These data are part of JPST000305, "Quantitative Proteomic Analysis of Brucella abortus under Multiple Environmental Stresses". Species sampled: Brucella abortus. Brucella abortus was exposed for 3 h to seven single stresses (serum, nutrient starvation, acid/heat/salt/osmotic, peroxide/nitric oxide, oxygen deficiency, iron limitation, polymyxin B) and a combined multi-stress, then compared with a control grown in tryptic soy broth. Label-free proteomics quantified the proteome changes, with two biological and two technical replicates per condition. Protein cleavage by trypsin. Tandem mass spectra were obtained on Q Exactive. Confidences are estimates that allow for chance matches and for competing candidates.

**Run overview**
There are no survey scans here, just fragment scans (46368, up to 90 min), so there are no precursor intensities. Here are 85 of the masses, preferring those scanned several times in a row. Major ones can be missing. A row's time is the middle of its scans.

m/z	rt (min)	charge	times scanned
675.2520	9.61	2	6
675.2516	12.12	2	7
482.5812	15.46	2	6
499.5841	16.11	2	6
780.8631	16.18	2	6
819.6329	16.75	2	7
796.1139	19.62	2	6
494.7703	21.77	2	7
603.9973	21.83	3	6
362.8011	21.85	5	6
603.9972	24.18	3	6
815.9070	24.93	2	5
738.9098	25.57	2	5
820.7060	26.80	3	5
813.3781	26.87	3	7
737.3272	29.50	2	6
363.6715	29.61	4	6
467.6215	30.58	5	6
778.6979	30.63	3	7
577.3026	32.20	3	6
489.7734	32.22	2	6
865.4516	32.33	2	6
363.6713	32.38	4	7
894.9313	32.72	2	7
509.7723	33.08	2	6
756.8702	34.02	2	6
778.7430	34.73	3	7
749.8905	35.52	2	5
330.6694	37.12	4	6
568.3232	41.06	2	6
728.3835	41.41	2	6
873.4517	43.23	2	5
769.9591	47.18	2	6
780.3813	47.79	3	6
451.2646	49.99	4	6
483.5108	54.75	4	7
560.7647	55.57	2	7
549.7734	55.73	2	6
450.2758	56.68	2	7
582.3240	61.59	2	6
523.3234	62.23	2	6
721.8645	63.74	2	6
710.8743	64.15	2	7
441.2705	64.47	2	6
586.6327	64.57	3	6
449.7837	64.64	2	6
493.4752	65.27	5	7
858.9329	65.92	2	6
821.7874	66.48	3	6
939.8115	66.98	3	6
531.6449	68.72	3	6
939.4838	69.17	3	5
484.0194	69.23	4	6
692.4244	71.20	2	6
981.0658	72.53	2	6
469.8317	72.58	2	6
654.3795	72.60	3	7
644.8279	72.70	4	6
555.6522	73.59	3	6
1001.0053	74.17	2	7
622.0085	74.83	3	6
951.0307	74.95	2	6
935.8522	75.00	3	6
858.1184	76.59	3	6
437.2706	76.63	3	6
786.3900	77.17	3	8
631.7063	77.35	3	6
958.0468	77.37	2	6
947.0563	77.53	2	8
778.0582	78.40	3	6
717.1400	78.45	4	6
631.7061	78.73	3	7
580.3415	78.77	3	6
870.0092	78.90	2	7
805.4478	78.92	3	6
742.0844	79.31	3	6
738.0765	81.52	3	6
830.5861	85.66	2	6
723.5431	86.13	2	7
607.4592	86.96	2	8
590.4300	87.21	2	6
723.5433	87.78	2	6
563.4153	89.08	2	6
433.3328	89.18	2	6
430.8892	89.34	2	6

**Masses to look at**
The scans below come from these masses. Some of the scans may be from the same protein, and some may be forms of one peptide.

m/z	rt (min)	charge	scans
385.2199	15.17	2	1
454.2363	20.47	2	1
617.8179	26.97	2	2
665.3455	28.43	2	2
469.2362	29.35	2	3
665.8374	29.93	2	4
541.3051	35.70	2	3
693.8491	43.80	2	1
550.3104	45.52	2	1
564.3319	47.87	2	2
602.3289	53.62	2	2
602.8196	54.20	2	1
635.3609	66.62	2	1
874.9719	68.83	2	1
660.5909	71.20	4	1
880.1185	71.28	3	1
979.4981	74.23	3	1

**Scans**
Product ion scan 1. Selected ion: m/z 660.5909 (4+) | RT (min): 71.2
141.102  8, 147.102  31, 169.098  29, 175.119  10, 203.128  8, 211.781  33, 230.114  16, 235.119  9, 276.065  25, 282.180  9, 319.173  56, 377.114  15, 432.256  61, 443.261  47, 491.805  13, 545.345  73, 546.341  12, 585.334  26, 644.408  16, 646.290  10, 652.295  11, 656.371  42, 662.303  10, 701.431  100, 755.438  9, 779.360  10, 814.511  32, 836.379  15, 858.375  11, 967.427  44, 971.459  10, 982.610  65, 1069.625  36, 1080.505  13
Assignments:
175.12 y1 +R
319.17 y3 +GS
432.26 y4 +I
545.35 y5 +I
644.41 y6 +V
701.43 y7 +G
814.51 y8 +I
982.61 y10 +PA
491.81 y10^2
1069.63 y11 +S
230.11 b2 +TQ
779.36 b7
836.38 b8 +G
967.43 b9 +M
1080.51 b10 +L
662.30 b12-H2O^2
141.10 int(PA-CO)
169.10 int(PA)
235.12 int(PH)
276.07 int(C(+57.02)D)
282.18 int(PAI)
377.11 int(TC(+57.02)D)
Matches:
1. TQPHSEVGMLTC(+57.02)DISPAIGVIIGSR isolated at M+1 (99%)
From: DUF992 domain-containing protein (BruAb1_0727, Q57E32)

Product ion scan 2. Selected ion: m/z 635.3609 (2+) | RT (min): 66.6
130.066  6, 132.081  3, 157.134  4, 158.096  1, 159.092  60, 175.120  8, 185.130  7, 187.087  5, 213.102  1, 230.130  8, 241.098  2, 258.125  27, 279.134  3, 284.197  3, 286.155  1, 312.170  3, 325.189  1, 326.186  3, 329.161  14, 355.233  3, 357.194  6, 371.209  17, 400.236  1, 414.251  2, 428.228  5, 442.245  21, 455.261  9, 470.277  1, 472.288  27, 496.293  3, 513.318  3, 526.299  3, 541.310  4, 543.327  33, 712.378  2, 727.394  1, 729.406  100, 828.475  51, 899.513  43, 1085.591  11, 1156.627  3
Assignments:
175.12 y1 +R
472.29 y4 +PTV
543.33 y5 +A
729.41 y6 +W
828.48 y7 +V
899.51 y8 +A
1085.59 y9 +W
1156.63 y10 +A
185.13 b2 +LA
371.21 b3 +W
442.25 b4 +A
541.31 b5 +V
727.39 b6 +W
455.26 y4-NH3
526.30 y5-NH3
712.38 y6-NH3
157.13 a2
414.25 a4
513.32 a5
230.13 int(AW-CO)
258.13 int(AW)
286.16 int(VW)
329.16 int(AWA)
357.19 int(WAV)
428.23 int(AWAV)
159.09 imm W
Matches:
1. LAWAVWAPTVR (99%)
From: DUF992 domain-containing protein (BruAb1_0727, Q57E32)

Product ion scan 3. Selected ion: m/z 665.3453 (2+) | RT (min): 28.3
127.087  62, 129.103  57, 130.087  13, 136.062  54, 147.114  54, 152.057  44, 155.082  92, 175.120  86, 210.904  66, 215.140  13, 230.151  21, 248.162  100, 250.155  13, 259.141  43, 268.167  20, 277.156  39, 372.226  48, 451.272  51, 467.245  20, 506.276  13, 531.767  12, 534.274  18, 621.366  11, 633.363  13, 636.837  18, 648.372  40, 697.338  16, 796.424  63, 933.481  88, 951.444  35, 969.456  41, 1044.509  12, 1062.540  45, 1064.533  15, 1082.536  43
Assignments:
147.11 y1 +K
248.16 y2 +T
633.36 y6
796.42 y7 +Y
933.48 y8 +H
467.25 y8^2
1062.54 y9 +E
531.77 y9^2
636.84 y11^2 +PL
155.08 b2 +GP
268.17 b3 +L
534.27 b5 +EH
697.34 b6 +Y
969.46 b9 +NGT
1082.54 b10 +I
129.10 y1-H2O
130.09 y1-NH3
230.15 y2-H2O
1044.51 y9-H2O
250.16 b3-H2O
951.44 b9-H2O
1064.53 b10-H2O
127.09 a2
506.28 a5
215.14 int(TI)
Matches:
1. GPLEHYNGTITK (99%)
From: DUF992 domain-containing protein (BruAb1_0727, Q57E32)

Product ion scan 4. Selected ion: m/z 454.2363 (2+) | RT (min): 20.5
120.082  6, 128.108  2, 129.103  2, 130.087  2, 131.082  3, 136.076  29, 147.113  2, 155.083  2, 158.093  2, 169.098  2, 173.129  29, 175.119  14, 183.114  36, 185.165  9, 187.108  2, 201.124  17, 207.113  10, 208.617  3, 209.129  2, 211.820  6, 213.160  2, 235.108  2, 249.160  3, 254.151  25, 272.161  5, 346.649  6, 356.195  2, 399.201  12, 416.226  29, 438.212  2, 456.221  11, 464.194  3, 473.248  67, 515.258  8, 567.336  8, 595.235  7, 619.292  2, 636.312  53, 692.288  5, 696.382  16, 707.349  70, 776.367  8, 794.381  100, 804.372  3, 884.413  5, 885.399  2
Assignments:
175.12 y1 +R
416.23 y4 +PGS
208.62 y4^2
473.25 y5 +G
636.31 y6 +Y
707.35 y7 +A
794.38 y8 +S
201.12 b2 +IS
272.16 b3 +A
158.09 y1-NH3
399.20 y4-NH3
456.22 y5-NH3
776.37 y8-H2O
183.11 b2-H2O
254.15 b3-H2O
173.13 a2
155.08 int(GP)
207.11 int(AY-CO)
235.11 int(AY)
136.08 imm Y
Matches:
1. ISAYGPGSR (99%)
From: Iron compound ABC transporter, periplasmic iron (BruAb2_0553, Q578G4)

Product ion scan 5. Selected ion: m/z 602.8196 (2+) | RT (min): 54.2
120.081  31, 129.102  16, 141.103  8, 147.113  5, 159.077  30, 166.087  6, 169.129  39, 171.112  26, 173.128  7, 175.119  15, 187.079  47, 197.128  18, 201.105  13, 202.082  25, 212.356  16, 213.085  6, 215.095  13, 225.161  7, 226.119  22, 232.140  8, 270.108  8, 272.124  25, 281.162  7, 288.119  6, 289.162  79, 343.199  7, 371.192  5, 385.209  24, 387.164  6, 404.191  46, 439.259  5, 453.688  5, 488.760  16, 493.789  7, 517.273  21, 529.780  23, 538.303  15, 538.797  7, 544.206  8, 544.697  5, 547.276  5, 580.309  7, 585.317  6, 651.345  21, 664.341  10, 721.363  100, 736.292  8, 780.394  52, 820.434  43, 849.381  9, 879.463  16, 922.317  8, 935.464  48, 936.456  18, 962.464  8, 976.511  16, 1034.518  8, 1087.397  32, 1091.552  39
Assignments:
175.12 y1 +R
232.14 y2 +G
289.16 y3 +G
404.19 y4 +N(+0.98)
517.27 y5 +I
664.34 y6 +F
721.36 y7 +G
820.43 y8 +V
935.46 y9 +D
1034.52 y10 +V
1091.55 y11 +G
171.11 b2 +IG
385.21 b4 +VD
387.16 y4-NH3
272.12 int(GVD)
371.19 int(GVDV)
120.08 imm F
Matches:
1. IGVDVGFIN(+0.98)GGR (99%)
From: DUF992 domain-containing protein (BruAb1_0727, Q57E32)

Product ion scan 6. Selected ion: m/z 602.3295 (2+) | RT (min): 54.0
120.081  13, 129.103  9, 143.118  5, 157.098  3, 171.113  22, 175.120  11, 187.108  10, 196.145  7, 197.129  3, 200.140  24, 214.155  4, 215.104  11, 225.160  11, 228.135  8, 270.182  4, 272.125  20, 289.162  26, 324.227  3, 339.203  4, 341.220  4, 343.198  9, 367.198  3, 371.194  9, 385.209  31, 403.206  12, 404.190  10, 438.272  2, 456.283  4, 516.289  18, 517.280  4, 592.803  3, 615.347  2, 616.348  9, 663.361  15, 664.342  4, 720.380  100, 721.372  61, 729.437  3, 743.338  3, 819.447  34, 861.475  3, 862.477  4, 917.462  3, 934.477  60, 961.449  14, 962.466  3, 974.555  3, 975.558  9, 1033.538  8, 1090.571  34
Against scan 5, this peptide measures about 0.98 Da lighter. Shared peaks include scan 5's b2, b4, y1 and y3. Shifted by that mass: scan 5's y4 to 403.21, y5 to 516.29, y6 to 663.36, y7 to 720.38, y8 to 819.45.
Assignments:
175.12 y1 +R
289.16 y3 +GG
403.21 y4 +N
516.29 y5 +I
663.36 y6 +F
720.38 y7 +G
819.45 y8 +V
934.48 y9 +D
1033.54 y10 +V
517.28 y10^2
1090.57 y11 +G
171.11 b2 +IG
270.18 b3 +V
385.21 b4 +D
367.20 b4-H2O
143.12 a2
129.10 int(GV-CO)
157.10 int(GV)
187.11 int(VD-CO)
200.14 int(IN-CO)
215.10 int(VD)
228.14 int(IN)
272.13 int(GVD)
371.19 int(GVDV)
120.08 imm F
Matches:
1. IGVDVGFINGGR (99%)
From: DUF992 domain-containing protein (BruAb1_0727, Q57E32)

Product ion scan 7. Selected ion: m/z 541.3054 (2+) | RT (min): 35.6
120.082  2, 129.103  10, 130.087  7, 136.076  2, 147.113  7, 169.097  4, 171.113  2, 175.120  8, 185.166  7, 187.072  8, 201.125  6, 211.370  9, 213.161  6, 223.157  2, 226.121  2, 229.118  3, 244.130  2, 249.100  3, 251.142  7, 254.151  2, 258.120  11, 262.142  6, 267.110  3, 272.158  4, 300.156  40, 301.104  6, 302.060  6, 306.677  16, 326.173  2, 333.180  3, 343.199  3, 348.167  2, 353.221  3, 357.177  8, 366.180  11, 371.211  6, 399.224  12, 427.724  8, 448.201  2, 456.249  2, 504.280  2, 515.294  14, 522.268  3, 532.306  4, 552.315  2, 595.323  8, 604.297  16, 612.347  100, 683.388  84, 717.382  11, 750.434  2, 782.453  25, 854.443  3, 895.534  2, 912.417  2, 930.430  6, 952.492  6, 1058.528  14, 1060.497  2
Assignments:
175.12 y1 +R
515.29 y5
612.35 y6 +P
306.68 y6^2
683.39 y7 +A
782.45 y8 +V
895.53 y9 +L
187.07 b2 +AD
300.16 b3 +L
399.22 b4 +V
595.32 y6-NH3
272.16 a3
169.10 int(AP)
171.11 int(VA)
185.17 int(LV-CO)
201.13 int(DL-CO)
213.16 int(LV)
229.12 int(DL)
244.13 int(VSG)
Matches:
1. ADLVAPPVSGR (99%)
From: DUF992 domain-containing protein (BruAb1_0727, Q57E32)

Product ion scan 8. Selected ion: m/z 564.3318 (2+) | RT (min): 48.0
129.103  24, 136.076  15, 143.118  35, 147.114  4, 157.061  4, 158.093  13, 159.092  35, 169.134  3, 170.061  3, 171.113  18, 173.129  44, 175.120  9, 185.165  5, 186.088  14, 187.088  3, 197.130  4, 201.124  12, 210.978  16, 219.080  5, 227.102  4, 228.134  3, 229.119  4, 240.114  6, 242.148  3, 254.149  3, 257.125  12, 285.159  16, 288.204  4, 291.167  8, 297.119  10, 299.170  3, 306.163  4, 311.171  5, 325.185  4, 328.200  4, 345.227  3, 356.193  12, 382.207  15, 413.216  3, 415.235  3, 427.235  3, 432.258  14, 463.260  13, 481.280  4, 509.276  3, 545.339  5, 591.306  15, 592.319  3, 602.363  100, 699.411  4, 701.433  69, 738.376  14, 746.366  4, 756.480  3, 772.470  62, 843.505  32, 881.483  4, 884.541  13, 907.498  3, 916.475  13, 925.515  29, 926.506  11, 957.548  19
Assignments:
175.12 y1 +R
288.20 y2 +L
345.23 y3 +G
432.26 y4 +S
545.34 y5 +I
602.36 y6 +G
701.43 y7 +V
772.47 y8 +A
843.51 y9 +A
957.55 y10 +N
171.11 b2 +GL
285.16 b3 +N
356.19 b4 +A
427.24 b5 +A
158.09 y1-NH3
328.20 y3-NH3
415.24 y4-NH3
509.28 b6-NH3
143.12 a2
173.13 int(IS-CO)
186.09 int(NA)
201.12 int(IS)
228.13 int(LN)
242.15 int(AAV)
257.13 int(NAA)
299.17 int(LNA)
Matches:
1. GLNAAVGISGLR (99%)
From: DUF992 domain-containing protein (BruAb1_0727, Q57E32)

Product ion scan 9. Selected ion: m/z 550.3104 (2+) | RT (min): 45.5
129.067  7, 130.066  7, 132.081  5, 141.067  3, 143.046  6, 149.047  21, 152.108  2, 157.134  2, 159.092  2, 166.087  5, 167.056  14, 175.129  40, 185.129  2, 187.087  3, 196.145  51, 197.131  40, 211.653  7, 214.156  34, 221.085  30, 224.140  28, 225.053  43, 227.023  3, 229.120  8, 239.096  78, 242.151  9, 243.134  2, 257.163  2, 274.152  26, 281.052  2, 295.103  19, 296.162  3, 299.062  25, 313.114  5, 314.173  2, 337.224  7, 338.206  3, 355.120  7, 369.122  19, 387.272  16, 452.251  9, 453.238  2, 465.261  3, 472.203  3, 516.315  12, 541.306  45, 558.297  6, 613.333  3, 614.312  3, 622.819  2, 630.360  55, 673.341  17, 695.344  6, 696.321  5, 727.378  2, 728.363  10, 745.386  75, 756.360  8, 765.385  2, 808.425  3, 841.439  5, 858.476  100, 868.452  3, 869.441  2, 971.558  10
Assignments:
387.27 y3 +LVR
516.32 y4 +E
630.36 y5 +N
745.39 y6 +D
858.48 y7 +L
971.56 y8 +L
242.15 b2 +QL
257.16 y2-NH3
613.33 y5-NH3
727.38 y6-H2O
728.36 y6-NH3
841.44 y7-NH3
224.14 b2-H2O
337.22 b3-H2O
338.21 b3-NH3
452.25 b4-H2O
453.24 b4-NH3
695.34 b6-H2O
696.32 b6-NH3
808.43 b7-H2O
214.16 a2
541.31 prec-H2O^2
229.12 int(LD)
243.13 int(EL)
472.20 int(LDNE)
Matches:
1. QLLDNELVR (99%)
From: Iron compound ABC transporter, periplasmic iron (BruAb2_0553, Q578G4)

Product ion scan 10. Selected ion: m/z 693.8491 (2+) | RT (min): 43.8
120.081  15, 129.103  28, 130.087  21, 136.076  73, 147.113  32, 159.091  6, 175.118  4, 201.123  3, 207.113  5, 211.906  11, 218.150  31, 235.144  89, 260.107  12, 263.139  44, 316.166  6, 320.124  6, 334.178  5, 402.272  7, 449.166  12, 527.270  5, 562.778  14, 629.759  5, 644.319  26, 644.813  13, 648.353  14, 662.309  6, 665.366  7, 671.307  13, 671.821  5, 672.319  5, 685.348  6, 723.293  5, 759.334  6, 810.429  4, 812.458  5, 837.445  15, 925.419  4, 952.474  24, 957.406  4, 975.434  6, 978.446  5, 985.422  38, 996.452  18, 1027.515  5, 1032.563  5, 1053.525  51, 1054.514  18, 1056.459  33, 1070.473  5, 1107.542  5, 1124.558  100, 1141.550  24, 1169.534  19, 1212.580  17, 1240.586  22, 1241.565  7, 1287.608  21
Assignments: no assignments
Matches: unassigned

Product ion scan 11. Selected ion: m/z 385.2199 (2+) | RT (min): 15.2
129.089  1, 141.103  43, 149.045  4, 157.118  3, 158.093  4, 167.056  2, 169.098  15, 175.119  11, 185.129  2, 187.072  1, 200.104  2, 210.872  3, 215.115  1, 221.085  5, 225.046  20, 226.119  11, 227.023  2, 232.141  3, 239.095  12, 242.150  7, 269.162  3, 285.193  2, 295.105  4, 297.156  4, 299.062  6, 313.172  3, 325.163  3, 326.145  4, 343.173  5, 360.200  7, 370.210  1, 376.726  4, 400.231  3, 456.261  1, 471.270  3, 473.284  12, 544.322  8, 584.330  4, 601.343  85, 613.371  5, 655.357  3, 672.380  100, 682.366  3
Assignments:
175.12 y1 +R
232.14 y2 +G
360.20 y3 +Q
473.28 y4 +L
544.32 y5 +A
601.34 y6 +G
672.38 y7 +A
169.10 b2 +PA
226.12 b3 +G
297.16 b4 +A
158.09 y1-NH3
215.12 y2-NH3
343.17 y3-NH3
456.26 y4-NH3
655.36 y7-NH3
141.10 a2
269.16 a4
185.13 int(AL)
200.10 int(AGA)
242.15 int(LQ)
370.21 int(GALQ)
Matches:
1. PAGALQGR (99%)
From: DUF992 domain-containing protein (BruAb1_0727, Q57E32)

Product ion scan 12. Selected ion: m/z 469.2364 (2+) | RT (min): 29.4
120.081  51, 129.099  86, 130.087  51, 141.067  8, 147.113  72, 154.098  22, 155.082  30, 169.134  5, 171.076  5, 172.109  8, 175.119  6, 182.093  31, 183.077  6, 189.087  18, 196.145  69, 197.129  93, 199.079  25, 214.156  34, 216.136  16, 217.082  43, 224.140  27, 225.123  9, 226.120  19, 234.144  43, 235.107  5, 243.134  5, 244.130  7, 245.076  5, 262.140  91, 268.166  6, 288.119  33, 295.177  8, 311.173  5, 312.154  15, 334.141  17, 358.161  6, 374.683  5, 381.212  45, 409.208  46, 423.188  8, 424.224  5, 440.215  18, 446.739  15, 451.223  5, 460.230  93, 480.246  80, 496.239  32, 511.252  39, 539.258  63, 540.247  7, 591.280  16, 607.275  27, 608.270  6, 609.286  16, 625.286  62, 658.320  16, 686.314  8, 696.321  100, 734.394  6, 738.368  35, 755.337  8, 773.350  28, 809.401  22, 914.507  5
Assignments:
147.11 y1 +K
262.14 y2 +D
409.21 y3 +F
480.25 y4 +A
609.29 y5 +E
696.32 y6 +S
809.40 y7 +L
130.09 y1-NH3
244.13 y2-H2O
591.28 y5-H2O
224.14 b2-H2O
225.12 b2-NH3
311.17 b3-H2O
312.15 b3-NH3
440.22 b4-H2O
511.25 b5-H2O
658.32 b6-H2O
773.35 b7-H2O
214.16 a2
460.23 prec-H2O^2
189.09 int(SE-CO)
217.08 int(SE)
288.12 int(SEA)
334.14 int(AFD)
120.08 imm F
Matches:
1. QLSEAFDK (99%)
From: Iron compound ABC transporter, periplasmic iron (BruAb2_0553, Q578G4)
Apparently also in the isolation window: QAIEDFSK, charge 2, m/z 469.24; its peaks: y2 234.14, y3 381.21, y4 496.24, y5 625.29, y6 738.37

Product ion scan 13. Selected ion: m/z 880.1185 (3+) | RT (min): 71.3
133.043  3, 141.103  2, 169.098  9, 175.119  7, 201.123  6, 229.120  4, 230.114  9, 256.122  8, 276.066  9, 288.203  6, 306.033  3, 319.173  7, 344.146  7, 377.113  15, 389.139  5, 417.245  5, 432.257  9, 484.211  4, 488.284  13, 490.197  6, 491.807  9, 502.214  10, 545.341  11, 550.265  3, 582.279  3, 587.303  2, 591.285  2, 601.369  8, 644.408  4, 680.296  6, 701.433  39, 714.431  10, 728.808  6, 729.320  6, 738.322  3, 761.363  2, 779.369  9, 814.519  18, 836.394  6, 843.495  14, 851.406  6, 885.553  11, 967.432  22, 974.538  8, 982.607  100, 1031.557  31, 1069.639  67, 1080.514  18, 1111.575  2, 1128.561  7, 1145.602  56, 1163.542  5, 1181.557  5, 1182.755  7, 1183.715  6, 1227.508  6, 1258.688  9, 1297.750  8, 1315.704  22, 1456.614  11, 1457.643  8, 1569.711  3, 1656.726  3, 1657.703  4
Assignments:
175.12 y1 +R
319.17 y3 +GS
432.26 y4 +I
545.34 y5 +I
644.41 y6 +V
701.43 y7 +G
814.52 y8 +I
885.55 y9 +A
982.61 y10 +P
491.81 y10^2
1069.64 y11 +S
1297.75 y13 +DI
230.11 b2 +TQ
680.30 b6
779.37 b7 +V
836.39 b8 +G
967.43 b9 +M
1080.51 b10 +L
1181.56 b11 +T
591.29 b11^2
1456.61 b13 +C(+57.02)D
728.81 b13^2
1569.71 b14 +I
1656.73 b15 +S
761.36 b7-H2O
1163.54 b11-H2O
582.28 b11-H2O^2
141.10 int(PA-CO)
169.10 int(PA)
201.12 int(IS)
276.07 int(C(+57.02)D)
377.11 int(TC(+57.02)D)
490.20 int(LTC(+57.02)D)
550.27 int(PHSEV)
133.04 imm C(cam)
Matches:
1. TQPHSEVGMLTC(+57.02)DISPAIGVIIGSR (99%)
From: DUF992 domain-containing protein (BruAb1_0727, Q57E32)
Apparently also in the isolation window: LDDTGINGMELIAEIR, charge 2, m/z 880.45; its peaks: b2 229.12, y2 288.20, b3 344.15, y3 417.25, y4 488.28, b5 502.21, y5 601.37, y7 843.50, y8 974.54, y9 1031.56, y10 1145.60, y11 1258.69, y12 1315.70

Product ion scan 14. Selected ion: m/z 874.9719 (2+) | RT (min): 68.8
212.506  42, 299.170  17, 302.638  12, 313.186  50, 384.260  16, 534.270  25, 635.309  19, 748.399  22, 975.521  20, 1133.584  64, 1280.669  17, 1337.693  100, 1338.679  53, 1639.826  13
Assignments:
534.27 y5
635.31 y6 +T
748.40 y7 +L
975.52 y9 +NI
1133.58 y11 +GT
1280.67 y12 +F
1337.69 y13 +G
313.19 b4
Matches:
1. AAIGVGFGTNILTGGSWK (90%)
From: DUF992 domain-containing protein (BruAb1_0727, Q57E32)

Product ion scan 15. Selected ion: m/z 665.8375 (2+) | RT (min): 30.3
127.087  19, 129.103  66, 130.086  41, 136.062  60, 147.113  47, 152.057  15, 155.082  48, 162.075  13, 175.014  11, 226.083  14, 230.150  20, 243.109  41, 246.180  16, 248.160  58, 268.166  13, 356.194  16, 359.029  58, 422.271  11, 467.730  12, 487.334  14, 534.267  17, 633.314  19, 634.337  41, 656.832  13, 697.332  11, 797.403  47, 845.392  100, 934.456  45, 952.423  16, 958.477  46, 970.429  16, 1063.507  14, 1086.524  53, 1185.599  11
Against scan 3, the neutral mass is about 0.98 Da heavier. Shared peaks include that scan's b2, b3, b5, b6, y1 and y2. Moved by the same mass, divided by the ion's charge: that scan's b9 to 970.43, y6 to 634.34, y7 to 797.40, y8 to 934.46, y8^2 to 467.73.
Assignments:
147.11 y1 +K
248.16 y2 +T
634.34 y6
797.40 y7 +Y
934.46 y8 +H
467.73 y8^2
1063.51 y9 +E
155.08 b2 +GP
268.17 b3 +L
534.27 b5 +EH
697.33 b6 +Y
970.43 b9 +N(+0.98)GT
129.10 y1-H2O
130.09 y1-NH3
230.15 y2-H2O
952.42 b9-H2O
127.09 a2
656.83 prec-H2O^2
Matches:
1. GPLEHYN(+0.98)GTITK (90%)
From: DUF992 domain-containing protein (BruAb1_0727, Q57E32)

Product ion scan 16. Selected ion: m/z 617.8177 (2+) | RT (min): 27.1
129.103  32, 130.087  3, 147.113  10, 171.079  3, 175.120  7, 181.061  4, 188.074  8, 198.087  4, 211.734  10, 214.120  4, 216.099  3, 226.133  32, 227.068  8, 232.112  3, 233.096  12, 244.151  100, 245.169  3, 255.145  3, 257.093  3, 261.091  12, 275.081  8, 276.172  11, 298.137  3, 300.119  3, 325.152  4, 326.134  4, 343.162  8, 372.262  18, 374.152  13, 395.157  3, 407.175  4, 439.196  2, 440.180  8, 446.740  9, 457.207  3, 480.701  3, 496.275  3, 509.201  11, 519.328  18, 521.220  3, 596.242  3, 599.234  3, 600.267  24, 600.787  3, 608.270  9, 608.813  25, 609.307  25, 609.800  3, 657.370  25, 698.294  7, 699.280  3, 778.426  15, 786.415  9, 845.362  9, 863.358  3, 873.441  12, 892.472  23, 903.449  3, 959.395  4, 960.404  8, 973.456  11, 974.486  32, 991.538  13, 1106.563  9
Assignments:
147.11 y1 +K
372.26 y3 +KP
519.33 y4 +F
778.43 y6 +C(+57.02)V
892.47 y7 +N
446.74 y7^2
991.54 y8 +V
496.28 y8^2
1106.56 y9 +D
343.16 b3 +QDV
457.21 b4 +N
863.36 b7 +C(+57.02)VF
129.10 y1-H2O
130.09 y1-NH3
227.07 b2-NH3
325.15 b3-H2O
326.13 b3-NH3
439.20 b4-H2O
440.18 b4-NH3
599.23 b5-H2O
698.29 b6-H2O
699.28 b6-NH3
845.36 b7-H2O
973.46 b8-H2O
216.10 a2
608.81 prec-H2O^2
609.31 prec-NH3^2
374.15 int(VNC(+57.02))
407.18 int(C(+57.02)VF)
521.22 int(NC(+57.02)VF)
Matches:
1. QDVNC(+57.02)VFKPK (99%)
From: DUF992 domain-containing protein (BruAb1_0727, Q57E32)
Apparently also in the isolation window: METSEGPASGLR, charge 2, m/z 617.79; its peaks: y1 175.12, b2 261.09, y7 657.37, y8 786.42, y9 873.44, y10 974.49

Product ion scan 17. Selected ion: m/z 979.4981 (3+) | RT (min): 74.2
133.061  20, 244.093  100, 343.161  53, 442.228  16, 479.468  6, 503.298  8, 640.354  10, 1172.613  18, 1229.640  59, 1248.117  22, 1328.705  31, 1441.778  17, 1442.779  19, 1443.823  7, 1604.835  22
Assignments:
503.30 y4
640.35 y5 +H
1172.61 y11
1229.64 y12 +G
1328.71 y13 +V
1441.78 y14 +L
1604.84 y15 +Y
1248.12 y22^2
244.09 b2 +DQ
343.16 b3 +V
442.23 b4 +V
1442.78 y14 M+1
Matches:
1. DQVVYLDAQNWYLVGGGFSALHNTIR (90%)
From: Iron compound ABC transporter, periplasmic iron (BruAb2_0553, Q578G4)

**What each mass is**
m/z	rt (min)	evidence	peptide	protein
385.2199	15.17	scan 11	PAGALQGR	DUF992 domain-containing protein (Q57E32)
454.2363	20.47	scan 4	ISAYGPGSR	Iron compound ABC transporter, periplasmic iron (Q578G4)
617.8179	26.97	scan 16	QDVNC(+57.02)VFKPK	DUF992 domain-containing protein (Q57E32)
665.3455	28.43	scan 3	GPLEHYNGTITK	DUF992 domain-containing protein (Q57E32)
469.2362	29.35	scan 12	QLSEAFDK	Iron compound ABC transporter, periplasmic iron (Q578G4)
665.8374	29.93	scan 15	GPLEHYN(+0.98)GTITK	DUF992 domain-containing protein (Q57E32)
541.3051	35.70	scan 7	ADLVAPPVSGR	DUF992 domain-containing protein (Q57E32)
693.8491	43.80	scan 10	no label	-
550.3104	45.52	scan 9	QLLDNELVR	Iron compound ABC transporter, periplasmic iron (Q578G4)
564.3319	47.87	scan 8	GLNAAVGISGLR	DUF992 domain-containing protein (Q57E32)
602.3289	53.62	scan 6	IGVDVGFINGGR	DUF992 domain-containing protein (Q57E32)
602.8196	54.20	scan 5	IGVDVGFIN(+0.98)GGR	DUF992 domain-containing protein (Q57E32)
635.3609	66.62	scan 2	LAWAVWAPTVR	DUF992 domain-containing protein (Q57E32)
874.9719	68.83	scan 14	AAIGVGFGTNILTGGSWK	DUF992 domain-containing protein (Q57E32)
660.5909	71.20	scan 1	TQPHSEVGMLTC(+57.02)DISPAIGVIIGSR isolated at M+1	DUF992 domain-containing protein (Q57E32)
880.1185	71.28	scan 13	TQPHSEVGMLTC(+57.02)DISPAIGVIIGSR	DUF992 domain-containing protein (Q57E32)
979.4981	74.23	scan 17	DQVVYLDAQNWYLVGGGFSALHNTIR	Iron compound ABC transporter, periplasmic iron (Q578G4)

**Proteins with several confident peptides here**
- Scans 1, 2, 3, 5, 6, 7, 8, 11, 13, 14, 15 and 16: 9 peptides of DUF992 domain-containing protein (BruAb1_0727, Q57E32). These scans cover residues 28-73, 77-119, 127-144 and 158-169 of its 174 residues.
- Scans 4, 9, 12 and 17: 4 peptides of Iron compound ABC transporter, periplasmic iron (BruAb2_0553, Q578G4). These scans cover residues 199-207, 264-272 and 280-313 of its 315 residues.